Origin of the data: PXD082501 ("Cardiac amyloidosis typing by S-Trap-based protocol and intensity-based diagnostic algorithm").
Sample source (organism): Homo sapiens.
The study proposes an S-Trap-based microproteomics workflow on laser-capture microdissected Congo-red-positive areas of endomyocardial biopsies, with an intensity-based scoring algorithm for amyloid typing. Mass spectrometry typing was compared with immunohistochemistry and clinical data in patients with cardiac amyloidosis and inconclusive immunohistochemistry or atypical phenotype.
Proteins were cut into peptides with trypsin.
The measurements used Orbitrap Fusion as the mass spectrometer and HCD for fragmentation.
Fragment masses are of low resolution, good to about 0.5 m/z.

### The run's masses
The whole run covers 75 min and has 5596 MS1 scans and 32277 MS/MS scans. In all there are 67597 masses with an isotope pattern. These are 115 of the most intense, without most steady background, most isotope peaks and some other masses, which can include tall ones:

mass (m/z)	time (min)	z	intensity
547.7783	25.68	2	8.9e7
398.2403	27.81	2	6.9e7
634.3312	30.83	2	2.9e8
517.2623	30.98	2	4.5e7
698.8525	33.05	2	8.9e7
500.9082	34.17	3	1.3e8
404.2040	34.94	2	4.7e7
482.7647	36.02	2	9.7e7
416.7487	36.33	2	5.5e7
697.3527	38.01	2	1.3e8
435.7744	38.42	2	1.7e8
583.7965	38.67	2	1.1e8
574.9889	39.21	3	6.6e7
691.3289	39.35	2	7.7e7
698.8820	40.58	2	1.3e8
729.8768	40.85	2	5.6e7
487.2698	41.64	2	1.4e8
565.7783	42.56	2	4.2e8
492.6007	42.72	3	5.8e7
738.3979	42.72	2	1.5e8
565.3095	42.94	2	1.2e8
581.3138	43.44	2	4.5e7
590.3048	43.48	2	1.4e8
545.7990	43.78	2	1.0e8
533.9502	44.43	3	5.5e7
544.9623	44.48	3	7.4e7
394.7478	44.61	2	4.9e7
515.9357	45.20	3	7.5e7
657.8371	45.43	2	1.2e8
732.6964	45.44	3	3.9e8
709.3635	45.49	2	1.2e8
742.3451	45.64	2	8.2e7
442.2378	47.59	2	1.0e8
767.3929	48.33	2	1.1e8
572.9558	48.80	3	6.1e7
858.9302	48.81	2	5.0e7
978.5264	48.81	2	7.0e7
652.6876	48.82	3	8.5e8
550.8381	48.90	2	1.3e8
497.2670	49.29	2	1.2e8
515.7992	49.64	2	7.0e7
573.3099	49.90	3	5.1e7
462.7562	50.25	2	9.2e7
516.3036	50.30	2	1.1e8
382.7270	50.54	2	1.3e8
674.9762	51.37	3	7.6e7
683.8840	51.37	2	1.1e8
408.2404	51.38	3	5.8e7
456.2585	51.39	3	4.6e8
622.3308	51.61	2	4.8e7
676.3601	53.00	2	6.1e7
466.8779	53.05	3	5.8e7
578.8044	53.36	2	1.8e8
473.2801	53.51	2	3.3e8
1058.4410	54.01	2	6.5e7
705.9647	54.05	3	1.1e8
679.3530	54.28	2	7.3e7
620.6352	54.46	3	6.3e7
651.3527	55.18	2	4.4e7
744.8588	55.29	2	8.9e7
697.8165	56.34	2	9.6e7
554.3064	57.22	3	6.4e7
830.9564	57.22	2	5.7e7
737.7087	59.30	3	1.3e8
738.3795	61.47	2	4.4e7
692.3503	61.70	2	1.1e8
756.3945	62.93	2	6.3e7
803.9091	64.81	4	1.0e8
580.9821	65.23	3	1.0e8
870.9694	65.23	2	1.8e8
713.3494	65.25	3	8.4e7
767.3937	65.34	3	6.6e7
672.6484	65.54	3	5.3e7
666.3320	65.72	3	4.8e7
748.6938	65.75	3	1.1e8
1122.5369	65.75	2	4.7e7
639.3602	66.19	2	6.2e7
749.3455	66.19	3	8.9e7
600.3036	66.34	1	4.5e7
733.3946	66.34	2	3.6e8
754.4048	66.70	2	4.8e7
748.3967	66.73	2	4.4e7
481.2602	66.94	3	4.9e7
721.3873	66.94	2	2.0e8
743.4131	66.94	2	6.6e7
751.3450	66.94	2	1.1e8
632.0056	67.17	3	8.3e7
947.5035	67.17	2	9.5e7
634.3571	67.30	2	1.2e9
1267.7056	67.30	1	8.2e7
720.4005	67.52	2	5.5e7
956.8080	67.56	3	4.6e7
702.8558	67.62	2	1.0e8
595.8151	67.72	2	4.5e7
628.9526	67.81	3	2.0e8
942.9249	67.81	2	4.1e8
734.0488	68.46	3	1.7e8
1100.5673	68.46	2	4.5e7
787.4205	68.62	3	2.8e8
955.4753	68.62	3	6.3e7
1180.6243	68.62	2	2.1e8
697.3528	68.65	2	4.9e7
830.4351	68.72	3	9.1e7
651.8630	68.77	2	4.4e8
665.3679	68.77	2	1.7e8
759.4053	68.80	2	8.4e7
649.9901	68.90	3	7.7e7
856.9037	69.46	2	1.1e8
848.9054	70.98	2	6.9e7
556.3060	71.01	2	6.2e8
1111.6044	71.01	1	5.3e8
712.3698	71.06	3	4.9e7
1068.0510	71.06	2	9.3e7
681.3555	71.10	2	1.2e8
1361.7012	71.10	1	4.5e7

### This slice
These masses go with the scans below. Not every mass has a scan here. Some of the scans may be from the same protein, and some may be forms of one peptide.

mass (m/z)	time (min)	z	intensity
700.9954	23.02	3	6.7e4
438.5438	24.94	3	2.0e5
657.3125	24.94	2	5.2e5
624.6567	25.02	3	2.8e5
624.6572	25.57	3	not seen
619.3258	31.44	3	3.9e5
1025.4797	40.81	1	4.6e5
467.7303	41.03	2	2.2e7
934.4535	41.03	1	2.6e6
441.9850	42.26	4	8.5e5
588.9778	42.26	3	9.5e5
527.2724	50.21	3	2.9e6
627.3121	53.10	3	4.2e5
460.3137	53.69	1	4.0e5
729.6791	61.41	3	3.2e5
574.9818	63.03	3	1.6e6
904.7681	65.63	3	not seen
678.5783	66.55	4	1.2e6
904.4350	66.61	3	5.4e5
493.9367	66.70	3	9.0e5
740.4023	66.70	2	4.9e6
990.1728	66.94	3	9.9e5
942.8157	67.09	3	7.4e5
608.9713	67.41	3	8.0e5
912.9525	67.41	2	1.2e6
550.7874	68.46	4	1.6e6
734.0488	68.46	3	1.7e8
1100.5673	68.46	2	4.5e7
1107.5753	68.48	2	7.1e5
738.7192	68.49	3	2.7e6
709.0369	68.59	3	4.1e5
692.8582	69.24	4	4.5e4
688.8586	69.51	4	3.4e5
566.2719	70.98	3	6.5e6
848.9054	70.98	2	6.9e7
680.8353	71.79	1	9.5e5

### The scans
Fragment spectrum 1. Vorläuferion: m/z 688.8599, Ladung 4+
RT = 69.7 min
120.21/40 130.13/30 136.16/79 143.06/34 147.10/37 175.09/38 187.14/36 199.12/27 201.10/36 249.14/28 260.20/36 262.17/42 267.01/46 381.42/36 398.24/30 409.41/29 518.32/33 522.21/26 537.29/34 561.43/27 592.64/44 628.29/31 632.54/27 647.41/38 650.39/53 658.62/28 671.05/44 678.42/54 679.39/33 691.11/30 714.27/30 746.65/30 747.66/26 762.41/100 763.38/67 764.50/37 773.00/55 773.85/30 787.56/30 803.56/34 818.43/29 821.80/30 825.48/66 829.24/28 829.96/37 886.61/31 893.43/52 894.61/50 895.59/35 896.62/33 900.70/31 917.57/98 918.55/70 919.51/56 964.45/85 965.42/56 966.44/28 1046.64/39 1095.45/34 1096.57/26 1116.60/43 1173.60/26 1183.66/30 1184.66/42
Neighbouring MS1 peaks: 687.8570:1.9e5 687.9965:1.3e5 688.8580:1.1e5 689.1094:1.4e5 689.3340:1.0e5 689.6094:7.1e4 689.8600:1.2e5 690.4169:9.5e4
Candidate: unidentified

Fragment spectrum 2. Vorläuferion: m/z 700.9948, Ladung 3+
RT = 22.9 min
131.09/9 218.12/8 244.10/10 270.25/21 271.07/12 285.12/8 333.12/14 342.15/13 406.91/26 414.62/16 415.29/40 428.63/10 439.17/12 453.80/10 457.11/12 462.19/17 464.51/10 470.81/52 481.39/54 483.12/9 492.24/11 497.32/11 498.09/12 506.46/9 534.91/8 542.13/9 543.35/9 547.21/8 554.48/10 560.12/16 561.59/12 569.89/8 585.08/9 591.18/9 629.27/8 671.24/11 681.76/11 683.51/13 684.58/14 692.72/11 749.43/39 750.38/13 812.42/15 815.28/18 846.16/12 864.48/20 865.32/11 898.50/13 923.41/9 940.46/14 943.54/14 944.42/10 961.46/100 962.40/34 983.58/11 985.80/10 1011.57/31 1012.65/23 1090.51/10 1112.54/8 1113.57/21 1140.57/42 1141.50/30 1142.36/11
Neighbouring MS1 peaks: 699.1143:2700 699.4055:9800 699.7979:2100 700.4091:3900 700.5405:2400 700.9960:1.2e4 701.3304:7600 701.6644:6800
Candidate: [Formyl]-LKQREEQAEPDGTEEADK - highly likely
From: Myosin-7 (MYH7, P12883)
Fragment annotation:
131.09/9[none] 218.12/8[none] 244.10/10[none] 270.25/21[b2] 271.07/12[none] 285.12/8[none] 333.12/14[y3] 342.15/13[b5 2+] 406.91/26[b6 2+] 414.62/16[none] 415.29/40[none] 428.63/10[none] 439.17/12[none] 453.80/10[none] 457.11/12[none] 462.19/17[y4] 464.51/10[none] 470.81/52[b7 2+ or b12 3+] 481.39/54[y9 2+] 483.12/9[none] 492.24/11[none] 497.32/11[none] 498.09/12[none] 506.46/9[b8 2+] 534.91/8[none] 542.13/9[none] 543.35/9[none] 547.21/8[b14 3+] 554.48/10[b4] 560.12/16[none] 561.59/12[none] 569.89/8[none] 585.08/9[none] 591.18/9[y5] 629.27/8[none] 671.24/11[none] 681.76/11[none] 683.51/13[b5] 684.58/14[none] 692.72/11[none] 749.43/39[y7] 750.38/13[y7 13C] 812.42/15[b6] 815.28/18[none] 846.16/12[none] 864.48/20[y8] 865.32/11[y8 13C] 898.50/13[none] 923.41/9[none] 940.46/14[b7] 943.54/14[none] 944.42/10[none] 961.46/100[y9] 962.40/34[y9 13C] 983.58/11[a8] 985.80/10[none] 1011.57/31[b8] 1012.65/23[b8 13C] 1090.51/10[y10] 1112.54/8[none] 1113.57/21[none] 1140.57/42[b9] 1141.50/30[b9 13C] 1142.36/11[none]

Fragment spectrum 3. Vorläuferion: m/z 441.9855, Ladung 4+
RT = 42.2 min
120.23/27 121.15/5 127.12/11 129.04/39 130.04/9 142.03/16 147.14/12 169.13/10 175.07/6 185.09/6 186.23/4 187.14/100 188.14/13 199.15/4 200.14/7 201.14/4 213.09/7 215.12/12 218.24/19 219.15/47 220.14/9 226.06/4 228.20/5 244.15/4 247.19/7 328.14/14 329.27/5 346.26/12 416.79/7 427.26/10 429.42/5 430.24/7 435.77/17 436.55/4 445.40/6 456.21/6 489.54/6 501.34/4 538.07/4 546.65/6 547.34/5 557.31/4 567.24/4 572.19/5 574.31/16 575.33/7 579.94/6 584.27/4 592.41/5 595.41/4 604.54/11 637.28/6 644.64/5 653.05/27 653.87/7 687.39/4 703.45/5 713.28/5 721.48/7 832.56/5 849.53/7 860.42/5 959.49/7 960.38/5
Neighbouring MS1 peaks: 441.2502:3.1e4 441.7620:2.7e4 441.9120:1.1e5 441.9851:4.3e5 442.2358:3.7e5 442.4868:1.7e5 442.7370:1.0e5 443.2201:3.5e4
Candidate: DVFVPDDKQEFVKAK - almost certain
From: Myosin-7 (MYH7, P12883)
Fragment annotation:
120.23/27[F immonium] 121.15/5[none] 127.12/11[none] 129.04/39[y1-H2O] 130.04/9[none] 142.03/16[none] 147.14/12[y1] 169.13/10[none] 175.07/6[none] 185.09/6[none] 186.23/4[none] 187.14/100[a2] 188.14/13[none] 199.15/4[none] 200.14/7[y2-H2O] 201.14/4[none] 213.09/7[none] 215.12/12[b2] 218.24/19[y2] 219.15/47[none] 220.14/9[none] 226.06/4[none] 228.20/5[none] 244.15/4[none] 247.19/7[none] 328.14/14[none] 329.27/5[none] 346.26/12[y3] 416.79/7[none] 427.26/10[y4-H2O] 429.42/5[none] 430.24/7[none] 435.77/17[y11 3+] 436.55/4[none] 445.40/6[y4] 456.21/6[none] 489.54/6[y8 2+] 501.34/4[none] 538.07/4[none] 546.65/6[none] 547.34/5[none] 557.31/4[none] 567.24/4[none] 572.19/5[none] 574.31/16[y5-H2O] 575.33/7[y5-H2O 13C] 579.94/6[none] 584.27/4[none] 592.41/5[y5] 595.41/4[none] 604.54/11[y10 2+] 637.28/6[none] 644.64/5[none] 653.05/27[y11 2+] 653.87/7[none] 687.39/4[none] 703.45/5[y6-H2O] 713.28/5[none] 721.48/7[y6] 832.56/5[none] 849.53/7[y7] 860.42/5[none] 959.49/7[none] 960.38/5[none]

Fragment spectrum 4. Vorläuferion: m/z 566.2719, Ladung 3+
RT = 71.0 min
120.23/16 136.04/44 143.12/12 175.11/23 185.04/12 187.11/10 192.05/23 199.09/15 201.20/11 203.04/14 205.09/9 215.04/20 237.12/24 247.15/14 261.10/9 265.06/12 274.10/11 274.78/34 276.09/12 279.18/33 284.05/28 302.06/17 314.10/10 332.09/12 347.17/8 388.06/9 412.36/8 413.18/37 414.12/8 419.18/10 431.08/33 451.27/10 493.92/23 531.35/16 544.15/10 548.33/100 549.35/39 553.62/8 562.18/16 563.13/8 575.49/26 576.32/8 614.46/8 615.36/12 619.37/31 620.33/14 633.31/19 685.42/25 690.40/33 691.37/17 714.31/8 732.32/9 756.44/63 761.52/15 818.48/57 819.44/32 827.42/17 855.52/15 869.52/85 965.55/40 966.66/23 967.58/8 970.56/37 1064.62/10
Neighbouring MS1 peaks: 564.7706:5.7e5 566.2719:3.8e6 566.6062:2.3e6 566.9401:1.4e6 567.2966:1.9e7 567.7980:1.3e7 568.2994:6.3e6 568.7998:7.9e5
Candidate: [Acetyl]-GDSEMAVFGAAAPYLR - almost certain
From: Myosin-7 (MYH7, P12883)
Fragment annotation:
120.23/16[F immonium] 136.04/44[Y immonium] 143.12/12[none] 175.11/23[y1] 185.04/12[none] 187.11/10[a2] 192.05/23[none] 199.09/15[none] 201.20/11[none] 203.04/14[none] 205.09/9[none] 215.04/20[b2] 237.12/24[none] 247.15/14[none] 261.10/9[none] 265.06/12[none] 274.10/11[a3] 274.78/34[y4 2+] 276.09/12[none] 279.18/33[none] 284.05/28[b3-H2O] 302.06/17[b3] 314.10/10[none] 332.09/12[none] 347.17/8[none] 388.06/9[none] 412.36/8[none] 413.18/37[b4-H2O] 414.12/8[b4-H2O 13C] 419.18/10[none] 431.08/33[b4] 451.27/10[y3] 493.92/23[none] 531.35/16[none] 544.15/10[b5-H2O] 548.33/100[y4] 549.35/39[y4 13C] 553.62/8[none] 562.18/16[b5] 563.13/8[none] 575.49/26[b12 2+] 576.32/8[none] 614.46/8[none] 615.36/12[none] 619.37/31[y5] 620.33/14[y5 13C] 633.31/19[b6] 685.42/25[none] 690.40/33[y6] 691.37/17[y6 13C] 714.31/8[b7-H2O] 732.32/9[b7] 756.44/63[none] 761.52/15[y7] 818.48/57[y8] 819.44/32[y8 13C] 827.42/17[none] 855.52/15[none] 869.52/85[none] 965.55/40[y9] 966.66/23[y9 13C] 967.58/8[none] 970.56/37[none] 1064.62/10[y10]

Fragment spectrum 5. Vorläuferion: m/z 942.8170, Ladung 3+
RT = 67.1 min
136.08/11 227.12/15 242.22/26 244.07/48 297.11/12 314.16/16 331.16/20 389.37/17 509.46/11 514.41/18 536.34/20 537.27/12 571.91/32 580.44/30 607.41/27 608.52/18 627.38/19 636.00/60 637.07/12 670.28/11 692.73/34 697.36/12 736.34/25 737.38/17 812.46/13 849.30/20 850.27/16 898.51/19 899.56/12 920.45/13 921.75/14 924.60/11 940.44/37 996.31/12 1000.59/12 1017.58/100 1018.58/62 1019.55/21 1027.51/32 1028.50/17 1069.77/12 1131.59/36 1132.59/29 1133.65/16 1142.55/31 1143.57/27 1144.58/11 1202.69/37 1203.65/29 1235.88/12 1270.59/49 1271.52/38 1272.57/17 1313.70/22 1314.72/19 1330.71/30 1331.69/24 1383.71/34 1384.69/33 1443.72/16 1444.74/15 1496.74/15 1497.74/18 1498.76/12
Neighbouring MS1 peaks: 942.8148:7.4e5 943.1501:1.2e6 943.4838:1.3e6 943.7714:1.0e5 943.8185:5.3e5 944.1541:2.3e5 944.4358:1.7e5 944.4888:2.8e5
Candidate: none found

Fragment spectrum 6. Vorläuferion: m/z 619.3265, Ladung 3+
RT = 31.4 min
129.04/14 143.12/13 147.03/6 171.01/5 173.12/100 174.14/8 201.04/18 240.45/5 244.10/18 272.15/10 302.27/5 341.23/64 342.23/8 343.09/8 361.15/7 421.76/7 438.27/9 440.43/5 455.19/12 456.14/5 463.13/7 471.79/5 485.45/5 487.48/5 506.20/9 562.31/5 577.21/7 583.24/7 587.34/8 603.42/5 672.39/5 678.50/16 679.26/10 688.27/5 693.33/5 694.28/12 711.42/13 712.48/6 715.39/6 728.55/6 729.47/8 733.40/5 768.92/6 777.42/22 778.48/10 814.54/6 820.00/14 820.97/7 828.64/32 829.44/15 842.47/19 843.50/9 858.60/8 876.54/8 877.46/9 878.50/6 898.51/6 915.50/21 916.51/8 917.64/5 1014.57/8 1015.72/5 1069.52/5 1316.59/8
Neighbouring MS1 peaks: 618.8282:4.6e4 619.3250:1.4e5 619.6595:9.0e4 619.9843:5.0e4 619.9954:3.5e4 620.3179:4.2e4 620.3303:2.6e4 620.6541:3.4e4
Candidate: TVTVK[Methyl]EDQVMQQNPPK - more likely than not; else TVTVKE[Methyl]DQVMQQNPPK - less likely
Same sequence; the site is what is uncertain.
From: Myosin-7 (MYH7, P12883)
Fragment annotation for the first candidate:
129.04/14[y1-H2O] 143.12/13[none] 147.03/6[y1] 171.01/5[none] 173.12/100[a2] 174.14/8[none] 201.04/18[b2] 240.45/5[none] 244.10/18[y2] 272.15/10[b5 2+] 302.27/5[b3] 341.23/64[y3] 342.23/8[none] 343.09/8[none] 361.15/7[none] 421.76/7[y7 2+] 438.27/9[y4-NH3] 440.43/5[none] 455.19/12[y4] 456.14/5[y4 13C] 463.13/7[none] 471.79/5[none] 485.45/5[none] 487.48/5[none] 506.20/9[none] 562.31/5[none] 577.21/7[none] 583.24/7[y5] 587.34/8[none] 603.42/5[none] 672.39/5[b6] 678.50/16[none] 679.26/10[none] 688.27/5[none] 693.33/5[none] 694.28/12[y6-NH3] 711.42/13[y6] 712.48/6[y6 13C] 715.39/6[none] 728.55/6[y12 2+] 729.47/8[none] 733.40/5[none] 768.92/6[y13-H2O 2+] 777.42/22[none] 778.48/10[none] 814.54/6[none] 820.00/14[none] 820.97/7[none] 828.64/32[y14 2+] 829.44/15[none] 842.47/19[y7] 843.50/9[y7 13C] 858.60/8[none] 876.54/8[none] 877.46/9[none] 878.50/6[none] 898.51/6[b8-NH3] 915.50/21[b8] 916.51/8[b8 13C] 917.64/5[none] 1014.57/8[b9] 1015.72/5[b9 13C] 1069.52/5[y9] 1316.59/8[none]

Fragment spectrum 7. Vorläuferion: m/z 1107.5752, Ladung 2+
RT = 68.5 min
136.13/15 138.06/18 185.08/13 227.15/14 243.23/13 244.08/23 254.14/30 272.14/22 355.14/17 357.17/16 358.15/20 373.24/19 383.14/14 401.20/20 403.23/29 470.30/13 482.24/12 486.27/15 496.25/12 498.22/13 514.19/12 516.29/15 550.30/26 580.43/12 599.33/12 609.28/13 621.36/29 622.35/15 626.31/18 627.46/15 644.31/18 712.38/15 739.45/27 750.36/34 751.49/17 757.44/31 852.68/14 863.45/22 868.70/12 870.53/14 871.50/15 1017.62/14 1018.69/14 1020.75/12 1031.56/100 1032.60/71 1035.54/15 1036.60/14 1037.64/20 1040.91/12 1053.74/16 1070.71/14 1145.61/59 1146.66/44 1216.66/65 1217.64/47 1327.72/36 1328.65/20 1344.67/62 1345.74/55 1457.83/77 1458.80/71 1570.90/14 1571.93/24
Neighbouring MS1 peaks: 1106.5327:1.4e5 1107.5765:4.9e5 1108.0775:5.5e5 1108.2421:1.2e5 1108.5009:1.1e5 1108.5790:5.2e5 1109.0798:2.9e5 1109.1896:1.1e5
Candidate: unknown

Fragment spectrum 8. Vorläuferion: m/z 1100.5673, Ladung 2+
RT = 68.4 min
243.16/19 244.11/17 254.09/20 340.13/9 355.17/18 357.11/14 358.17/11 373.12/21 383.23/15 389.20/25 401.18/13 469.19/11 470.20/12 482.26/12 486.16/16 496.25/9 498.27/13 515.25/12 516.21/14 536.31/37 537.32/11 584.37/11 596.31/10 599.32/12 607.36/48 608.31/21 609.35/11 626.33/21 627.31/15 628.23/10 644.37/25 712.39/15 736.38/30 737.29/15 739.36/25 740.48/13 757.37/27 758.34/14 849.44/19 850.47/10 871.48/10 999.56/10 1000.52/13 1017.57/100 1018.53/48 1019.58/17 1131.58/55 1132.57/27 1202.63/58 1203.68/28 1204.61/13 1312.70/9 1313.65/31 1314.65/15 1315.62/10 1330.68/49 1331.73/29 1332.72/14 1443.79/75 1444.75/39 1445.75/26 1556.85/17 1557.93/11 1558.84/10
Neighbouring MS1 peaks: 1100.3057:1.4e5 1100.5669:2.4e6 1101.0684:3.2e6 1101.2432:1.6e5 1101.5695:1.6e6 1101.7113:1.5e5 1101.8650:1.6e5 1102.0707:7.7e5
Candidate: GTLEDQIIQANPALEAFGNAK - almost certain
From: Myosin-7 (MYH7, P12883) (or a close relative)
Fragment annotation:
243.16/19[none] 244.11/17[none] 254.09/20[b3-H2O] 340.13/9[none] 355.17/18[none] 357.11/14[none] 358.17/11[none] 373.12/21[a4] 383.23/15[b4-H2O] 389.20/25[y4] 401.18/13[b4] 469.19/11[none] 470.20/12[none] 482.26/12[none] 486.16/16[none] 496.25/9[none] 498.27/13[b5-H2O] 515.25/12[none] 516.21/14[b5] 536.31/37[y5] 537.32/11[y5 13C] 584.37/11[none] 596.31/10[none] 599.32/12[none] 607.36/48[y6] 608.31/21[y6 13C] 609.35/11[none] 626.33/21[b6-H2O] 627.31/15[none] 628.23/10[none] 644.37/25[b6] 712.39/15[none] 736.38/30[y7] 737.29/15[y7 13C] 739.36/25[b7-H2O] 740.48/13[b7-H2O 13C] 757.37/27[b7] 758.34/14[b7 13C] 849.44/19[y8] 850.47/10[y8 13C] 871.48/10[none] 999.56/10[y10-H2O] 1000.52/13[y10-NH3] 1017.57/100[y10] 1018.53/48[y10 13C] 1019.58/17[none] 1131.58/55[y11] 1132.57/27[y11 13C] 1202.63/58[y12] 1203.68/28[y12 13C] 1204.61/13[none] 1312.70/9[y13-H2O] 1313.65/31[y13-NH3] 1314.65/15[y13-NH3 13C] 1315.62/10[none] 1330.68/49[y13] 1331.73/29[y13 13C] 1332.72/14[none] 1443.79/75[y14] 1444.75/39[y14 13C] 1445.75/26[none] 1556.85/17[y15] 1557.93/11[y15 13C] 1558.84/10[none]

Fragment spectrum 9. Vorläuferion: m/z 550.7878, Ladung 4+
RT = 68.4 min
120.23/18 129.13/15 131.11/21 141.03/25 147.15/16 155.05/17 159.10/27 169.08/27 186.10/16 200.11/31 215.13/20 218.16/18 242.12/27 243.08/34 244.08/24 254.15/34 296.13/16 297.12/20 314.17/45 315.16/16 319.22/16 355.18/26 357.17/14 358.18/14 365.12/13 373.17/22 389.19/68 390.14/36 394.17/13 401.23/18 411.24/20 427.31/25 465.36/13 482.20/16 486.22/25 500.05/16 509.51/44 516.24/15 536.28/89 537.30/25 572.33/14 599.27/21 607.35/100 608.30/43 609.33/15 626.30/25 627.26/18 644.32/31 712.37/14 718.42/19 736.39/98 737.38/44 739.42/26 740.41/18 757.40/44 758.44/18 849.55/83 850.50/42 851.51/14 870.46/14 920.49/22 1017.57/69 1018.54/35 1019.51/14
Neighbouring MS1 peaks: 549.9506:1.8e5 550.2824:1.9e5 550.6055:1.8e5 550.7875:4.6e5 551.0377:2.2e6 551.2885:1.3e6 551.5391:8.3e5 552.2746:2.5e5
Same neutral mass as scan 8, in a different charge state and at about the same time. The peaks in common include that scan's b6, b7, y4, y5, y6, y7, y8 and y10.
Candidate: GTLEDQIIQANPALEAFGNAK - almost certain
From: Myosin-7 (MYH7, P12883) (or a close relative)
Fragment annotation:
120.23/18[F immonium] 129.13/15[y1-H2O] 131.11/21[a2] 141.03/25[none] 147.15/16[y1] 155.05/17[none] 159.10/27[b2] 169.08/27[none] 186.10/16[none] 200.11/31[y2-H2O] 215.13/20[none] 218.16/18[y2] 242.12/27[none] 243.08/34[none] 244.08/24[none] 254.15/34[b3-H2O] 296.13/16[none] 297.12/20[none] 314.17/45[y3-H2O] 315.16/16[none] 319.22/16[none] 355.18/26[none] 357.17/14[none] 358.18/14[none] 365.12/13[none] 373.17/22[none] 389.19/68[y4] 390.14/36[none] 394.17/13[none] 401.23/18[b4] 411.24/20[none] 427.31/25[none] 465.36/13[none] 482.20/16[none] 486.22/25[none] 500.05/16[none] 509.51/44[y10 2+] 516.24/15[b5] 536.28/89[y5] 537.30/25[y5 13C] 572.33/14[none] 599.27/21[none] 607.35/100[y6] 608.30/43[y6 13C] 609.33/15[none] 626.30/25[b6-H2O] 627.26/18[none] 644.32/31[b6] 712.37/14[none] 718.42/19[y7-H2O] 736.39/98[y7] 737.38/44[y7 13C] 739.42/26[b7-H2O] 740.41/18[none] 757.40/44[b7] 758.44/18[b7 13C] 849.55/83[y8] 850.50/42[y8 13C] 851.51/14[none] 870.46/14[b8] 920.49/22[y9] 1017.57/69[y10] 1018.54/35[y10 13C] 1019.51/14[none]

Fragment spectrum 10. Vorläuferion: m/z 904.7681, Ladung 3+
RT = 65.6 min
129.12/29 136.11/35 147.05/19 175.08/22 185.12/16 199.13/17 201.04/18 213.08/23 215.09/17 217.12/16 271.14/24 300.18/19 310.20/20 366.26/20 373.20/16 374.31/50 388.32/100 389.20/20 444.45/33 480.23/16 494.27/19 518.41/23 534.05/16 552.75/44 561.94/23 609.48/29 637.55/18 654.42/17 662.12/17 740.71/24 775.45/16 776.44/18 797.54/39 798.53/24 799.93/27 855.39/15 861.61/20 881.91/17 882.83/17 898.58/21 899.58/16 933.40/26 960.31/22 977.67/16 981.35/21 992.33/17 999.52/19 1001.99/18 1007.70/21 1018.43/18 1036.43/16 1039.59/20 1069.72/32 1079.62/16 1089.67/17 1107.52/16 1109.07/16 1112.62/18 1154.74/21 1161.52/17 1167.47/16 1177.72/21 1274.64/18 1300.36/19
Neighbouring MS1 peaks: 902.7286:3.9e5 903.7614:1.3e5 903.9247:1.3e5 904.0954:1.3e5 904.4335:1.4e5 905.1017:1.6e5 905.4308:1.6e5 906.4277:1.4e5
Candidate: RSEAPPHIFSISDNAYQYMLTDR as its M+1 isotope - more likely than not
From: Myosin-7 (MYH7, P12883) (or a close relative), if the peptide is right
Fragment annotation:
129.12/29[none] 136.11/35[Y immonium] 147.05/19[none] 175.08/22[y1] 185.12/16[none] 199.13/17[none] 201.04/18[none] 213.08/23[none] 215.09/17[none] 217.12/16[none] 271.14/24[none] 300.18/19[none] 310.20/20[none] 366.26/20[none] 373.20/16[b3] 374.31/50[y3-NH3] 388.32/100[b7 2+] 389.20/20[none] 444.45/33[b4] 480.23/16[b13 3+] 494.27/19[none] 518.41/23[b9 2+ or b14 3+] 534.05/16[none] 552.75/44[none] 561.94/23[b10 2+] 609.48/29[b11-H2O 2+] 637.55/18[none] 654.42/17[none] 662.12/17[b12 2+] 740.71/24[none] 775.45/16[b7] 776.44/18[b14 2+] 797.54/39[none] 798.53/24[none] 799.93/27[none] 855.39/15[none] 861.61/20[none] 881.91/17[none] 882.83/17[none] 898.58/21[precursor-H2O 3+] 899.58/16[none] 933.40/26[none] 960.31/22[none] 977.67/16[none] 981.35/21[none] 992.33/17[none] 999.52/19[none] 1001.99/18[none] 1007.70/21[a9] 1018.43/18[none] 1036.43/16[none] 1039.59/20[none] 1069.72/32[none] 1079.62/16[none] 1089.67/17[y8] 1107.52/16[none] 1109.07/16[none] 1112.62/18[none] 1154.74/21[none] 1161.52/17[b20 2+ or y20-H2O 2+] 1167.47/16[none] 1177.72/21[none] 1274.64/18[y10] 1300.36/19[none]

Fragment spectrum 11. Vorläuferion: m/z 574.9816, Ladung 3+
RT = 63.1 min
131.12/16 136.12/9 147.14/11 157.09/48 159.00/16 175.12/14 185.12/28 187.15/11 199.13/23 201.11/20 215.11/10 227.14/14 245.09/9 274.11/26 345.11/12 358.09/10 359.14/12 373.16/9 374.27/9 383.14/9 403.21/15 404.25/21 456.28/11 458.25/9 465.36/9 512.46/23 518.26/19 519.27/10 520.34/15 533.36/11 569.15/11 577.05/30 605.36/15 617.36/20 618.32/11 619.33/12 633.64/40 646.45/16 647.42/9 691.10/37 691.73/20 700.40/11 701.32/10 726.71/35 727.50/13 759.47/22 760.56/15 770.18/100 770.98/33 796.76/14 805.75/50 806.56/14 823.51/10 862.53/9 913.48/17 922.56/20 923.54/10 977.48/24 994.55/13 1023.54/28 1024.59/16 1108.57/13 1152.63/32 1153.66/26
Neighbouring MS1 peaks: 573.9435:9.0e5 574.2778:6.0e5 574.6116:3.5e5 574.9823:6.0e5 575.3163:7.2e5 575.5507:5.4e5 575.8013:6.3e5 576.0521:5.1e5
Candidate: LASADIETYLLEK[Methyl]SR - highly likely
From: Myosin-7 (MYH7, P12883) (or a close relative)
Fragment annotation:
131.12/16[none] 136.12/9[Y immonium] 147.14/11[none] 157.09/48[a2 or y1-H2O] 159.00/16[none] 175.12/14[y1] 185.12/28[b2] 187.15/11[none] 199.13/23[none] 201.11/20[none] 215.11/10[none] 227.14/14[none] 245.09/9[y2-NH3] 274.11/26[none] 345.11/12[none] 358.09/10[none] 359.14/12[none] 373.16/9[none] 374.27/9[none] 383.14/9[none] 403.21/15[none] 404.25/21[y3] 456.28/11[none] 458.25/9[b5] 465.36/9[none] 512.46/23[y8 2+] 518.26/19[none] 519.27/10[none] 520.34/15[none] 533.36/11[y4] 569.15/11[precursor-H2O 3+] 577.05/30[y9 2+] 605.36/15[none] 617.36/20[none] 618.32/11[none] 619.33/12[none] 633.64/40[y10 2+] 646.45/16[y5] 647.42/9[none] 691.10/37[y11 2+] 691.73/20[none] 700.40/11[b7] 701.32/10[none] 726.71/35[y12 2+] 727.50/13[none] 759.47/22[y6] 760.56/15[none] 770.18/100[y13 2+] 770.98/33[none] 796.76/14[none] 805.75/50[y14 2+] 806.56/14[none] 823.51/10[none] 862.53/9[none] 913.48/17[none] 922.56/20[y7] 923.54/10[y7 13C] 977.48/24[none] 994.55/13[none] 1023.54/28[y8] 1024.59/16[y8 13C] 1108.57/13[none] 1152.63/32[y9] 1153.66/26[y9 13C]

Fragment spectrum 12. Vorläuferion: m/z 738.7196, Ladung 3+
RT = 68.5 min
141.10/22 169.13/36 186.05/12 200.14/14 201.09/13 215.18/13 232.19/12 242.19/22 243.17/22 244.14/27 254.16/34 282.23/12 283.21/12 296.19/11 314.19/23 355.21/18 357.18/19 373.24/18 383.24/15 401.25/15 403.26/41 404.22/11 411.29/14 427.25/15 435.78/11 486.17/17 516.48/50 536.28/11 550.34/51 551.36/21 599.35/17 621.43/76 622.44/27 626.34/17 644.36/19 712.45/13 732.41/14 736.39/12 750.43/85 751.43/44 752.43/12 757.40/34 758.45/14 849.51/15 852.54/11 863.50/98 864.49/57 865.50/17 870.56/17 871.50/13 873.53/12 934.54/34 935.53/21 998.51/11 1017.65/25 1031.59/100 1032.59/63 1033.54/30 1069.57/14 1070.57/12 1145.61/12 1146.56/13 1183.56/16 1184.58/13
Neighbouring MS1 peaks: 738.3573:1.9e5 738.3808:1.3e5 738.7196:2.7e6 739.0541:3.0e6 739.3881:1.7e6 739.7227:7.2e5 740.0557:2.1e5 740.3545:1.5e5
Candidate: no peptide assigned

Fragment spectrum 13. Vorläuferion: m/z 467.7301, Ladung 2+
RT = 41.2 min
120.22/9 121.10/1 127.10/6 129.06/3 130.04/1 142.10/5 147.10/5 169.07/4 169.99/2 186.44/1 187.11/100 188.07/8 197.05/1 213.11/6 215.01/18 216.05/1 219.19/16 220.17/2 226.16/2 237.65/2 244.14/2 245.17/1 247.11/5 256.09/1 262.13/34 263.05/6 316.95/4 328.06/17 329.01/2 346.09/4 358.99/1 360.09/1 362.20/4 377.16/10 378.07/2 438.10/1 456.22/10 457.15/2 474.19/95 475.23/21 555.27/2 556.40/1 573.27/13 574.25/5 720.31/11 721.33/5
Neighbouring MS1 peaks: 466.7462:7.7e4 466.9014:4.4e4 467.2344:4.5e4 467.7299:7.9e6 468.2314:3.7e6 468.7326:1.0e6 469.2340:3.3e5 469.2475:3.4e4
Compared with scan 3, this peptide measures about 830.47 Da lighter. Shared peaks include that scan's b2 and y1. Shifted by that mass, divided by the ion's charge: scan 3's y11 2+ to 237.65 (y4 2+ here).
Candidate: DVFVPDDK - almost certain
From: Myosin-7 (MYH7, P12883)
Fragment annotation:
120.22/9[F immonium] 121.10/1[none] 127.10/6[none] 129.06/3[y1-H2O] 130.04/1[none] 142.10/5[none] 147.10/5[y1] 169.07/4[none] 169.99/2[none] 186.44/1[none] 187.11/100[a2] 188.07/8[none] 197.05/1[none] 213.11/6[none] 215.01/18[b2] 216.05/1[none] 219.19/16[none] 220.17/2[none] 226.16/2[none] 237.65/2[y4 2+] 244.14/2[y2-H2O] 245.17/1[none] 247.11/5[none] 256.09/1[none] 262.13/34[y2] 263.05/6[none] 316.95/4[none] 328.06/17[none] 329.01/2[none] 346.09/4[none] 358.99/1[none] 360.09/1[none] 362.20/4[b3] 377.16/10[y3] 378.07/2[y3 13C] 438.10/1[none] 456.22/10[y4-H2O] 457.15/2[none] 474.19/95[y4] 475.23/21[y4 13C] 555.27/2[none] 556.40/1[none] 573.27/13[y5] 574.25/5[y5 13C] 720.31/11[y6] 721.33/5[y6 13C]

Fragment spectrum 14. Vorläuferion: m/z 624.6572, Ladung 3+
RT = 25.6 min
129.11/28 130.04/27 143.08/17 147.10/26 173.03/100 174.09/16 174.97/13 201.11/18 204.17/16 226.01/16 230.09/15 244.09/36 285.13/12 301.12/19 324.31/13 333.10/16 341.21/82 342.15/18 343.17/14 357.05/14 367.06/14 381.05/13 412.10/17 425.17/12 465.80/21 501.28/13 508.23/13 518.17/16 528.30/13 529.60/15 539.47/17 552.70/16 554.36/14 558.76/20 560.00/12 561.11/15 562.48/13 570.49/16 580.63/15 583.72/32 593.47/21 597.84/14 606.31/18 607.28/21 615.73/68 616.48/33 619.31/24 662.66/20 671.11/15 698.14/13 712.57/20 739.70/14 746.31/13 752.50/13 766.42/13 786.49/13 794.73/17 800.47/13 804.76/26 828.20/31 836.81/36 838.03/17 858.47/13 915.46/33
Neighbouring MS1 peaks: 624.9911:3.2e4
Candidate: TVTVK[Methyl]EDQVM[Oxidation]QQNPPK - more likely than not; else TVTVKED[Methyl]QVM[Oxidation]QQNPPK - less likely; else TVTVKE[Methyl]DQVM[Oxidation]QQNPPK - less likely
Same sequence; the site is what is uncertain.
From: Myosin-7 (MYH7, P12883)
Fragment annotation for the first candidate:
129.11/28[y1-H2O] 130.04/27[none] 143.08/17[none] 147.10/26[y1] 173.03/100[a2] 174.09/16[none] 174.97/13[none] 201.11/18[b2] 204.17/16[none] 226.01/16[none] 230.09/15[none] 244.09/36[y2] 285.13/12[none] 301.12/19[none] 324.31/13[none] 333.10/16[none] 341.21/82[y3] 342.15/18[none] 343.17/14[none] 357.05/14[none] 367.06/14[none] 381.05/13[none] 412.10/17[none] 425.17/12[none] 465.80/21[none] 501.28/13[none] 508.23/13[b9 2+] 518.17/16[none] 528.30/13[none] 529.60/15[none] 539.47/17[none] 552.70/16[none] 554.36/14[none] 558.76/20[none] 560.00/12[none] 561.11/15[none] 562.48/13[none] 570.49/16[none] 580.63/15[none] 583.72/32[none] 593.47/21[none] 597.84/14[none] 606.31/18[none] 607.28/21[none] 615.73/68[none] 616.48/33[none] 619.31/24[none] 662.66/20[none] 671.11/15[none] 698.14/13[none] 712.57/20[none] 739.70/14[none] 746.31/13[none] 752.50/13[none] 766.42/13[b13 2+] 786.49/13[none] 794.73/17[none] 800.47/13[none] 804.76/26[none] 828.20/31[none] 836.81/36[y14 2+] 838.03/17[none] 858.47/13[y7] 915.46/33[b8]

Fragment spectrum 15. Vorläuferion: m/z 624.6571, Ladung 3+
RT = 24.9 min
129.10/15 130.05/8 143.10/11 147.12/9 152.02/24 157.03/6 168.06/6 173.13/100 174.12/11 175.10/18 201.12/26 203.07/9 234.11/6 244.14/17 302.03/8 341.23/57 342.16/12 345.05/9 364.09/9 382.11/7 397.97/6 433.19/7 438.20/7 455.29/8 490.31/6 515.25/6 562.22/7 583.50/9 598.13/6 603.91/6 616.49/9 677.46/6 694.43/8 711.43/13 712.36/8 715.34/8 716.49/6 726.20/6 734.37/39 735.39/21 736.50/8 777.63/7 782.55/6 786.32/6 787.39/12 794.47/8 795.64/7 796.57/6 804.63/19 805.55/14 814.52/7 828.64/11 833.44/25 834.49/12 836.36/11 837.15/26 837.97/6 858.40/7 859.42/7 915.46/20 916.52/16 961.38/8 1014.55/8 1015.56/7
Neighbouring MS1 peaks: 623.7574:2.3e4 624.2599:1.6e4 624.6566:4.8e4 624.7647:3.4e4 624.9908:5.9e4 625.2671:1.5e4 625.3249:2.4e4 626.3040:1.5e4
Candidate: no peptide assigned

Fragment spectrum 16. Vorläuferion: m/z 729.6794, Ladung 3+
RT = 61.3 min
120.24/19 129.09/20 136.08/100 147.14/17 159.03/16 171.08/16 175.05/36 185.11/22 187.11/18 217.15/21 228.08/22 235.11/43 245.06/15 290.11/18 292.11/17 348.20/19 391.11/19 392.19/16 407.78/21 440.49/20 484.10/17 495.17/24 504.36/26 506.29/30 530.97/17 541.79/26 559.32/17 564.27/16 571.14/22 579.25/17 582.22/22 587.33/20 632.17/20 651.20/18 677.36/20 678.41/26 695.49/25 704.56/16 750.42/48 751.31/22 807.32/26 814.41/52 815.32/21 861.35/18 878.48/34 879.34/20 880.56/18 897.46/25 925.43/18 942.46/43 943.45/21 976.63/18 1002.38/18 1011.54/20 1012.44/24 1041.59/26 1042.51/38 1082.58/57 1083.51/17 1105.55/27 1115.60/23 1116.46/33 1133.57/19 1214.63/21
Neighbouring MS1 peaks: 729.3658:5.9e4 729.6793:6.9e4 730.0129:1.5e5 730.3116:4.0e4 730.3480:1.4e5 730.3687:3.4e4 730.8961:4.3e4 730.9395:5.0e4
Candidate: PHIFSISDNAYQYM[Oxidation]LTDR - almost certain
From: Myosin-7 (MYH7, P12883) (or a close relative)
Fragment annotation:
120.24/19[F immonium] 129.09/20[none] 136.08/100[Y immonium] 147.14/17[none] 159.03/16[none] 171.08/16[none] 175.05/36[y1] 185.11/22[none] 187.11/18[none] 217.15/21[b2-H2O] 228.08/22[none] 235.11/43[b2] 245.06/15[none] 290.11/18[y2] 292.11/17[none] 348.20/19[b3] 391.11/19[y3] 392.19/16[none] 407.78/21[y6 2+] 440.49/20[none] 484.10/17[none] 495.17/24[b4] 504.36/26[y4] 506.29/30[b9 2+] 530.97/17[none] 541.79/26[b10 2+] 559.32/17[none] 564.27/16[b5-H2O] 571.14/22[none] 579.25/17[none] 582.22/22[b5] 587.33/20[none] 632.17/20[none] 651.20/18[y5] 677.36/20[b6-H2O] 678.41/26[b12-H2O 2+ or b6-NH3] 695.49/25[b6] 704.56/16[none] 750.42/48[none] 751.31/22[none] 807.32/26[none] 814.41/52[y6] 815.32/21[y6 13C] 861.35/18[none] 878.48/34[none] 879.34/20[none] 880.56/18[none] 897.46/25[b8] 925.43/18[y7-NH3] 942.46/43[y7] 943.45/21[y7 13C] 976.63/18[none] 1002.38/18[none] 1011.54/20[b9] 1012.44/24[none] 1041.59/26[none] 1042.51/38[none] 1082.58/57[b10] 1083.51/17[b10 13C] 1105.55/27[y8] 1115.60/23[none] 1116.46/33[none] 1133.57/19[none] 1214.63/21[none]

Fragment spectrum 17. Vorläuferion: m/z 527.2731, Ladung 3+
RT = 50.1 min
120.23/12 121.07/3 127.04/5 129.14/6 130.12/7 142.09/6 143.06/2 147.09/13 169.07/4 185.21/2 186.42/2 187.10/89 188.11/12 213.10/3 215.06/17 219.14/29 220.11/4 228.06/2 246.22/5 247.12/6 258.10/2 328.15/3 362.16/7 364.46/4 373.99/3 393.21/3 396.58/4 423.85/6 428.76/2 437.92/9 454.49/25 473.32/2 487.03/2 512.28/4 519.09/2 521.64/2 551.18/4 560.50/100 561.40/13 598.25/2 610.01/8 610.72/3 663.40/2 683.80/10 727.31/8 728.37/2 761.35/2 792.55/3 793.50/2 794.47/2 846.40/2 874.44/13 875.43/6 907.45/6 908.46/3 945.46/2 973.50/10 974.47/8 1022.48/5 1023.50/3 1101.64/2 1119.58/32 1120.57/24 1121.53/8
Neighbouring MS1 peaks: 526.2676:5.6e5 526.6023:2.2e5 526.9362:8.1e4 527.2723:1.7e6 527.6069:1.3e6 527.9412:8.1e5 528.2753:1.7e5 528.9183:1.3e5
Compared with scan 3, this peptide measures about 185.12 Da lighter. The peaks in common include that scan's b2 and y1. Shifted by that mass, divided by the ion's charge: scan 3's y11 2+ to 560.50 (y9 2+ here).
Candidate: DVFVPDDK[Methyl]QEFVK - more likely than not; else DVFVPDDKQE[Methyl]FVK - less likely
Same sequence; the site is what is uncertain.
From: Myosin-7 (MYH7, P12883)
Fragment annotation for the first candidate:
120.23/12[F immonium] 121.07/3[none] 127.04/5[none] 129.14/6[y1-H2O] 130.12/7[y1-NH3] 142.09/6[none] 143.06/2[none] 147.09/13[y1] 169.07/4[none] 185.21/2[none] 186.42/2[none] 187.10/89[a2] 188.11/12[none] 213.10/3[none] 215.06/17[b2] 219.14/29[none] 220.11/4[none] 228.06/2[none] 246.22/5[y2] 247.12/6[none] 258.10/2[none] 328.15/3[b6-H2O 2+] 362.16/7[b3] 364.46/4[none] 373.99/3[none] 393.21/3[y3] 396.58/4[none] 423.85/6[none] 428.76/2[none] 437.92/9[none] 454.49/25[y7 2+] 473.32/2[none] 487.03/2[none] 512.28/4[none] 519.09/2[none] 521.64/2[none] 551.18/4[none] 560.50/100[y9 2+] 561.40/13[none] 598.25/2[none] 610.01/8[y10 2+] 610.72/3[none] 663.40/2[none] 683.80/10[y11 2+] 727.31/8[none] 728.37/2[none] 761.35/2[none] 792.55/3[y6] 793.50/2[none] 794.47/2[none] 846.40/2[none] 874.44/13[none] 875.43/6[none] 907.45/6[y7] 908.46/3[y7 13C] 945.46/2[none] 973.50/10[none] 974.47/8[none] 1022.48/5[y8] 1023.50/3[y8 13C] 1101.64/2[none] 1119.58/32[y9] 1120.57/24[y9 13C] 1121.53/8[none]

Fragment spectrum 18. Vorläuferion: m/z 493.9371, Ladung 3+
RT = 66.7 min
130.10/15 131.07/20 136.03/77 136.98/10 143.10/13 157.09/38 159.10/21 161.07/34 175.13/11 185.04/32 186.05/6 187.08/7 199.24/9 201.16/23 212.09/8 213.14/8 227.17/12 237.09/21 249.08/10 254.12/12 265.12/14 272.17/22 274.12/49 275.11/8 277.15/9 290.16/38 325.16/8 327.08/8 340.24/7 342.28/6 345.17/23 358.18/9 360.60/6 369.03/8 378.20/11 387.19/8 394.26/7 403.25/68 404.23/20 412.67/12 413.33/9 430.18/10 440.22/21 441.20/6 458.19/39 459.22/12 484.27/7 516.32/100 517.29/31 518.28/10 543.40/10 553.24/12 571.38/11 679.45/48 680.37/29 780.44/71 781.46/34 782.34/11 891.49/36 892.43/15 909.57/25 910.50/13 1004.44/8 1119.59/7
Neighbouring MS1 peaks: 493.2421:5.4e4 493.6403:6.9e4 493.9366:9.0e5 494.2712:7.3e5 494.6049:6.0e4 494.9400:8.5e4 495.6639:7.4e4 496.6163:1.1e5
Compared with scan 11, this peptide measures about 243.13 Da lighter. Shared peaks include that scan's b2 and b5. Moved by the same mass: that scan's y3 to 161.07 (y1 here), y4 to 290.16 (y2 here), y5 to 403.25 (y3 here), y6 to 516.32 (y4 here), y7 to 679.45 (y5 here).
Candidate: LASADIETYLLEK[Methyl] - highly likely
From: Myosin-7 (MYH7, P12883) (or a close relative)
Fragment annotation:
130.10/15[none] 131.07/20[none] 136.03/77[Y immonium] 136.98/10[none] 143.10/13[y1-H2O] 157.09/38[a2] 159.10/21[none] 161.07/34[y1] 175.13/11[none] 185.04/32[b2] 186.05/6[none] 187.08/7[none] 199.24/9[none] 201.16/23[none] 212.09/8[none] 213.14/8[none] 227.17/12[none] 237.09/21[none] 249.08/10[none] 254.12/12[b3-H2O] 265.12/14[none] 272.17/22[b3] 274.12/49[none] 275.11/8[none] 277.15/9[b6-H2O 2+] 290.16/38[y2] 325.16/8[b4-H2O] 327.08/8[none] 340.24/7[y5 2+] 342.28/6[none] 345.17/23[none] 358.18/9[none] 360.60/6[none] 369.03/8[none] 378.20/11[none] 387.19/8[none] 394.26/7[none] 403.25/68[y3] 404.23/20[y3 13C] 412.67/12[none] 413.33/9[none] 430.18/10[a5] 440.22/21[b5-H2O] 441.20/6[b5-H2O 13C] 458.19/39[b5] 459.22/12[b5 13C] 484.27/7[none] 516.32/100[y4] 517.29/31[y4 13C] 518.28/10[none] 543.40/10[none] 553.24/12[b6-H2O] 571.38/11[b6] 679.45/48[y5] 680.37/29[none] 780.44/71[y6] 781.46/34[y6 13C] 782.34/11[none] 891.49/36[none] 892.43/15[none] 909.57/25[y7] 910.50/13[y7 13C] 1004.44/8[none] 1119.59/7[y9-H2O]

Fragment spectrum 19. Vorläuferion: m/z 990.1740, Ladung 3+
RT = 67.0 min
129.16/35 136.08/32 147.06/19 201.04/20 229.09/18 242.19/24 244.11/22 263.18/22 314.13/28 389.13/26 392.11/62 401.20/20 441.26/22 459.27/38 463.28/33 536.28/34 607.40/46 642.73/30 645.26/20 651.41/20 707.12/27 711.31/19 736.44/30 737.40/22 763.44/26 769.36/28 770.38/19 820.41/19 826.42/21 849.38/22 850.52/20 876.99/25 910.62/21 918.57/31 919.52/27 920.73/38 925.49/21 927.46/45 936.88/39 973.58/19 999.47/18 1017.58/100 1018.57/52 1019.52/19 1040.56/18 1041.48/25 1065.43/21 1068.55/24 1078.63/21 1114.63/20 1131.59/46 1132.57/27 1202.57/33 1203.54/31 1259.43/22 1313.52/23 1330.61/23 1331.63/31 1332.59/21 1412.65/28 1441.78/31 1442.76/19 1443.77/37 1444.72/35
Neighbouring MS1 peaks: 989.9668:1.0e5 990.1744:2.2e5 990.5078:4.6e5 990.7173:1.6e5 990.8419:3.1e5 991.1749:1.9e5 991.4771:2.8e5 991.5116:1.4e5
Relative to scan 9, this peptide measures about 768.38 Da heavier. Recurring here: scan 9's y1, y4, y5, y6, y7, y8 and y10. Shifted by that mass: scan 9's b2 to 927.46 (b9 here), b6 to 1412.65 (b13 here).
Candidate: KDQSPGK[Formyl]GTLEDQIIQANPALEAFGNAK - about even
From: Myosin-7 (MYH7, P12883), if the peptide is right
Fragment annotation:
129.16/35[y1-H2O] 136.08/32[none] 147.06/19[y1] 201.04/20[y2-NH3] 229.09/18[none] 242.19/24[none] 244.11/22[b2] 263.18/22[none] 314.13/28[y3-H2O] 389.13/26[y4] 392.11/62[none] 401.20/20[none] 441.26/22[b4-H2O] 459.27/38[b4] 463.28/33[none] 536.28/34[y5] 607.40/46[y6] 642.73/30[b12 2+] 645.26/20[none] 651.41/20[b18 3+] 707.12/27[b13 2+] 711.31/19[none] 736.44/30[y7] 737.40/22[none] 763.44/26[b14 2+] 769.36/28[b7] 770.38/19[none] 820.41/19[b15 2+] 826.42/21[b8] 849.38/22[y8] 850.52/20[none] 876.99/25[none] 910.62/21[b17-H2O 2+] 918.57/31[none] 919.52/27[none] 920.73/38[none] 925.49/21[none] 927.46/45[b9] 936.88/39[none] 973.58/19[none] 999.47/18[y10-H2O] 1017.58/100[y10] 1018.57/52[y10 13C] 1019.52/19[none] 1040.56/18[b10] 1041.48/25[none] 1065.43/21[none] 1068.55/24[none] 1078.63/21[none] 1114.63/20[y11-NH3] 1131.59/46[y11] 1132.57/27[y11 13C] 1202.57/33[y12] 1203.54/31[y12 13C] 1259.43/22[none] 1313.52/23[none] 1330.61/23[y13] 1331.63/31[none] 1332.59/21[none] 1412.65/28[b13] 1441.78/31[none] 1442.76/19[none] 1443.77/37[y14] 1444.72/35[y14 13C]

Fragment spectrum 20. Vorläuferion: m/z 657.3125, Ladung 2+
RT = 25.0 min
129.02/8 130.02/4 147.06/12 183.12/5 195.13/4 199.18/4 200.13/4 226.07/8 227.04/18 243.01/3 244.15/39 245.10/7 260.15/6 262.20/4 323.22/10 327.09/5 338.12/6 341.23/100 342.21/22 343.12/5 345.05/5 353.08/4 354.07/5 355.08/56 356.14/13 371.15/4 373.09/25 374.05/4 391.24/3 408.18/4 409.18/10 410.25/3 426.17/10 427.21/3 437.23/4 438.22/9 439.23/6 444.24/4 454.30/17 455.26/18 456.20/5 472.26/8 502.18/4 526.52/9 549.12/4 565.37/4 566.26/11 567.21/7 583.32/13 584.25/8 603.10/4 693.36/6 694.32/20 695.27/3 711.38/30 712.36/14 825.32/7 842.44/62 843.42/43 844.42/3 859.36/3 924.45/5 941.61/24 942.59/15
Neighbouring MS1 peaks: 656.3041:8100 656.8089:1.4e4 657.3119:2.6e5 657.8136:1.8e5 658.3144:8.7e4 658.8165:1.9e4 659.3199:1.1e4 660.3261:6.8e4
Candidate: EDQVMQQNPPK - almost certain
From: Myosin-7 (MYH7, P12883)
Fragment annotation:
129.02/8[y1-H2O] 130.02/4[none] 147.06/12[y1] 183.12/5[none] 195.13/4[none] 199.18/4[none] 200.13/4[none] 226.07/8[y2-H2O] 227.04/18[b2-H2O] 243.01/3[none] 244.15/39[y2] 245.10/7[b2] 260.15/6[none] 262.20/4[none] 323.22/10[y3-H2O] 327.09/5[none] 338.12/6[none] 341.23/100[y3] 342.21/22[none] 343.12/5[none] 345.05/5[a3] 353.08/4[none] 354.07/5[none] 355.08/56[b3-H2O] 356.14/13[none] 371.15/4[none] 373.09/25[b3] 374.05/4[b3 13C] 391.24/3[none] 408.18/4[none] 409.18/10[none] 410.25/3[none] 426.17/10[none] 427.21/3[none] 437.23/4[y4-H2O] 438.22/9[y4-NH3] 439.23/6[none] 444.24/4[a4] 454.30/17[b4-H2O] 455.26/18[y4] 456.20/5[y4 13C] 472.26/8[b4] 502.18/4[none] 526.52/9[none] 549.12/4[none] 565.37/4[none] 566.26/11[y5-NH3] 567.21/7[none] 583.32/13[y5] 584.25/8[none] 603.10/4[b5] 693.36/6[y6-H2O] 694.32/20[y6-NH3] 695.27/3[y6-NH3 13C] 711.38/30[y6] 712.36/14[y6 13C] 825.32/7[y7-NH3] 842.44/62[y7] 843.42/43[y7 13C] 844.42/3[none] 859.36/3[b7] 924.45/5[y8-NH3] 941.61/24[y8] 942.59/15[y8 13C]

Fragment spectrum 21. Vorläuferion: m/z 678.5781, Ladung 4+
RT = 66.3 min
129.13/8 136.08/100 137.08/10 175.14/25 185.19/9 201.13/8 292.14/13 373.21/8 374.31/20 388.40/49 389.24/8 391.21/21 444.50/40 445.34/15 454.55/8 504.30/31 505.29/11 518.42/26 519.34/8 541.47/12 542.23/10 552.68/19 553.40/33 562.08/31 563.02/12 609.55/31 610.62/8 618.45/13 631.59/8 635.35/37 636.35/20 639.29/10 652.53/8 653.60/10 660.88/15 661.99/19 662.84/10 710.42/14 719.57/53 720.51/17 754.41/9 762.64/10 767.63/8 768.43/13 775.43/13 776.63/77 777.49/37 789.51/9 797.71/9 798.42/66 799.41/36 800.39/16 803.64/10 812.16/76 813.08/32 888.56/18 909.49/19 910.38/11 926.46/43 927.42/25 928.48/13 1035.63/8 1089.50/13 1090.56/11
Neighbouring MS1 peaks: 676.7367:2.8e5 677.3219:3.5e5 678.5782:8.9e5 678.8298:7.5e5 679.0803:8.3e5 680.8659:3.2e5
Relative to scan 16, the neutral mass is about 524.27 Da heavier. The peaks in common include scan 16's y1, y3 and y4.
Candidate: RSEAPPHIFSISDNAYQYMLTDR - almost certain
From: Myosin-7 (MYH7, P12883) (or a close relative)
Fragment annotation:
129.13/8[a1] 136.08/100[Y immonium] 137.08/10[none] 175.14/25[y1] 185.19/9[none] 201.13/8[none] 292.14/13[none] 373.21/8[none] 374.31/20[none] 388.40/49[b7 2+] 389.24/8[none] 391.21/21[y3] 444.50/40[none] 445.34/15[none] 454.55/8[none] 504.30/31[y4] 505.29/11[y4 13C] 518.42/26[b9 2+] 519.34/8[none] 541.47/12[none] 542.23/10[none] 552.68/19[none] 553.40/33[none] 562.08/31[b10 2+] 563.02/12[none] 609.55/31[b11-H2O 2+] 610.62/8[none] 618.45/13[b11 2+] 631.59/8[none] 635.35/37[y5] 636.35/20[y5 13C] 639.29/10[none] 652.53/8[none] 653.60/10[none] 660.88/15[none] 661.99/19[b12 2+] 662.84/10[none] 710.42/14[b13-H2O 2+] 719.57/53[b13 2+] 720.51/17[none] 754.41/9[none] 762.64/10[none] 767.63/8[b14-H2O 2+] 768.43/13[none] 775.43/13[b7] 776.63/77[b14 2+] 777.49/37[none] 789.51/9[none] 797.71/9[none] 798.42/66[y6] 799.41/36[y6 13C] 800.39/16[none] 803.64/10[none] 812.16/76[b15 2+] 813.08/32[none] 888.56/18[b8] 909.49/19[none] 910.38/11[none] 926.46/43[y7] 927.42/25[y7 13C] 928.48/13[none] 1035.63/8[b9] 1089.50/13[y8] 1090.56/11[y8 13C]

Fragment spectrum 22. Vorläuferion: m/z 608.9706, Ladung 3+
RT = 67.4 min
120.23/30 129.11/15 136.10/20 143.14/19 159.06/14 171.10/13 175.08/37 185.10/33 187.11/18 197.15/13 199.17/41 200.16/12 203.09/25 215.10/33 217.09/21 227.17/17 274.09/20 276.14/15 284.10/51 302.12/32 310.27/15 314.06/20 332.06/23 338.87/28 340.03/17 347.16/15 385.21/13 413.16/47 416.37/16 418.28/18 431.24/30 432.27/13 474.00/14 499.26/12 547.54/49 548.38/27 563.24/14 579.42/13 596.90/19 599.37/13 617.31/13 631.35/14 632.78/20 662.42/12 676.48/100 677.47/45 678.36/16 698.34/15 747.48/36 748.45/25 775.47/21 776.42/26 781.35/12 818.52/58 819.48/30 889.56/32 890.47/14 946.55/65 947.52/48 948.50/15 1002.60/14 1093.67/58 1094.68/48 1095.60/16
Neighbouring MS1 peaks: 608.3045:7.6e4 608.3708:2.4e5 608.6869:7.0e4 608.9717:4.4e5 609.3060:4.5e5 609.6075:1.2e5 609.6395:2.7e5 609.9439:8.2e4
Relative to scan 4, this peptide measures about 128.10 Da heavier. Shared peaks include that scan's b2 and b3. Shifted by that mass, divided by the ion's charge: scan 4's y3 to 579.42 (y4 here), y4 to 676.48 (y5 here), y4 2+ to 338.87 (y5 2+ here), y5 to 747.48 (y6 here), y6 to 818.52 (y7 here).
Candidate: [Acetyl]-GDSEMAVFGAAAPYLRK - almost certain
From: Myosin-7 (MYH7, P12883)
Fragment annotation:
120.23/30[F immonium] 129.11/15[y1-H2O] 136.10/20[Y immonium] 143.14/19[none] 159.06/14[none] 171.10/13[none] 175.08/37[none] 185.10/33[none] 187.11/18[a2] 197.15/13[b2-H2O] 199.17/41[none] 200.16/12[none] 203.09/25[none] 215.10/33[b2] 217.09/21[none] 227.17/17[none] 274.09/20[a3] 276.14/15[none] 284.10/51[b3-H2O] 302.12/32[b3] 310.27/15[none] 314.06/20[none] 332.06/23[none] 338.87/28[y5 2+] 340.03/17[none] 347.16/15[none] 385.21/13[none] 413.16/47[b4-H2O] 416.37/16[y3] 418.28/18[none] 431.24/30[b4 or b8-H2O 2+] 432.27/13[none] 474.00/14[y9 2+] 499.26/12[none] 547.54/49[y10 2+] 548.38/27[none] 563.24/14[none] 579.42/13[y4] 596.90/19[y11 2+] 599.37/13[none] 617.31/13[none] 631.35/14[none] 632.78/20[none] 662.42/12[none] 676.48/100[y5] 677.47/45[y5 13C] 678.36/16[none] 698.34/15[none] 747.48/36[y6] 748.45/25[none] 775.47/21[none] 776.42/26[none] 781.35/12[none] 818.52/58[y7] 819.48/30[y7 13C] 889.56/32[y8] 890.47/14[y8 13C] 946.55/65[y9] 947.52/48[y9 13C] 948.50/15[none] 1002.60/14[none] 1093.67/58[y10] 1094.68/48[y10 13C] 1095.60/16[none]

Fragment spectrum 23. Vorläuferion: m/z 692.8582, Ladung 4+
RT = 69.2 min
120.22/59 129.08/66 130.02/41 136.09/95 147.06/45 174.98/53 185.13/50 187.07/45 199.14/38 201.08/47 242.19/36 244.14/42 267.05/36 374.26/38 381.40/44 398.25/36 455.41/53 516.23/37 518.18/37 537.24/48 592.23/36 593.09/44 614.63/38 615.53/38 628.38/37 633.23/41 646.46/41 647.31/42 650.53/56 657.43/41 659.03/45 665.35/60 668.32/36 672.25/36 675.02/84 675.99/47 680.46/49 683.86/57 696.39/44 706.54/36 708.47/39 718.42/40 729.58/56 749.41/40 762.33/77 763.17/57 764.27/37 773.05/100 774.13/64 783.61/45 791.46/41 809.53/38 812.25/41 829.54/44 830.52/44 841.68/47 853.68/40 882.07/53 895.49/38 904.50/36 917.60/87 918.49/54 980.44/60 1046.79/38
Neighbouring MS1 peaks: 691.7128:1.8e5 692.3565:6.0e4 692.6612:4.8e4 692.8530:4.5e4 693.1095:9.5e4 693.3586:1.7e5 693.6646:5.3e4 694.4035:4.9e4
Candidate: not identified

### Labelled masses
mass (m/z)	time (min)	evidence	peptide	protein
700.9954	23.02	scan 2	[Formyl]-LKQREEQAEPDGTEEADK	MYH7
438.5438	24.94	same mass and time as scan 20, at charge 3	EDQVMQQNPPK	MYH7
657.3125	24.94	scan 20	EDQVMQQNPPK	MYH7
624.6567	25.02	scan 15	unassigned	-
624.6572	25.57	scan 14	TVTVK[Methyl]EDQVM[Oxidation]QQNPPK (site uncertain)	MYH7
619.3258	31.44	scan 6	TVTVK[Methyl]EDQVMQQNPPK (site uncertain)	MYH7
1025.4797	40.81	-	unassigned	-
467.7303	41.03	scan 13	DVFVPDDK	MYH7
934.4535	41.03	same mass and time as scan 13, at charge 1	DVFVPDDK	MYH7
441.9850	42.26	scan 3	DVFVPDDKQEFVKAK	MYH7
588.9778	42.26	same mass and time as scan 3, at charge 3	DVFVPDDKQEFVKAK	MYH7
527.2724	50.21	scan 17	DVFVPDDK[Methyl]QEFVK (site uncertain)	MYH7
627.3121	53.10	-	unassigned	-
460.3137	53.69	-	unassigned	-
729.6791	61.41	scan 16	PHIFSISDNAYQYM[Oxidation]LTDR	MYH7 (or a close relative)
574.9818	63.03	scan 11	LASADIETYLLEK[Methyl]SR	MYH7 (or a close relative)
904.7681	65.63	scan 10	RSEAPPHIFSISDNAYQYMLTDR as its M+1 isotope (uncertain)	MYH7 (or a close relative), if the peptide is right
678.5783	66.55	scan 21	RSEAPPHIFSISDNAYQYMLTDR	MYH7 (or a close relative)
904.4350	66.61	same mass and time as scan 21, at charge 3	RSEAPPHIFSISDNAYQYMLTDR	MYH7 (or a close relative)
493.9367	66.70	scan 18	LASADIETYLLEK[Methyl]	MYH7 (or a close relative)
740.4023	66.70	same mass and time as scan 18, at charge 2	LASADIETYLLEK[Methyl]	MYH7 (or a close relative)
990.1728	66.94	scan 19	KDQSPGK[Formyl]GTLEDQIIQANPALEAFGNAK (uncertain)	MYH7, if the peptide is right
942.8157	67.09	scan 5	unassigned	-
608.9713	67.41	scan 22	[Acetyl]-GDSEMAVFGAAAPYLRK	MYH7
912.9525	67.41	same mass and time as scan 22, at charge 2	[Acetyl]-GDSEMAVFGAAAPYLRK	MYH7
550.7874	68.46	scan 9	GTLEDQIIQANPALEAFGNAK	MYH7 (or a close relative)
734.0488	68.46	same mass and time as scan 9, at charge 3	GTLEDQIIQANPALEAFGNAK	MYH7 (or a close relative)
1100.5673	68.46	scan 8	GTLEDQIIQANPALEAFGNAK	MYH7 (or a close relative)
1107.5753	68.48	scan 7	unassigned	-
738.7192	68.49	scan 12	unassigned	-
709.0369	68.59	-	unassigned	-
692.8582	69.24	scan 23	unassigned	-
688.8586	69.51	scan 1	unassigned	-
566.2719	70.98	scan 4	[Acetyl]-GDSEMAVFGAAAPYLR	MYH7
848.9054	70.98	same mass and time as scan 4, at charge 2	[Acetyl]-GDSEMAVFGAAAPYLR	MYH7
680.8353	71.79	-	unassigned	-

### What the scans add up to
- Scans 2, 3, 4, 6, 8, 9, 11, 13, 14, 16, 17, 18, 20, 21 and 22: 13 peptides of Myosin-7 (MYH7, P12883). These scans cover residues 2-18, 36-50, 68-83, 147-169, 214-234, 258-272 and 366-383 of its 1935 residues. 5 of the peptides could also come from a close relative. Scans 10 and 19 may belong here too.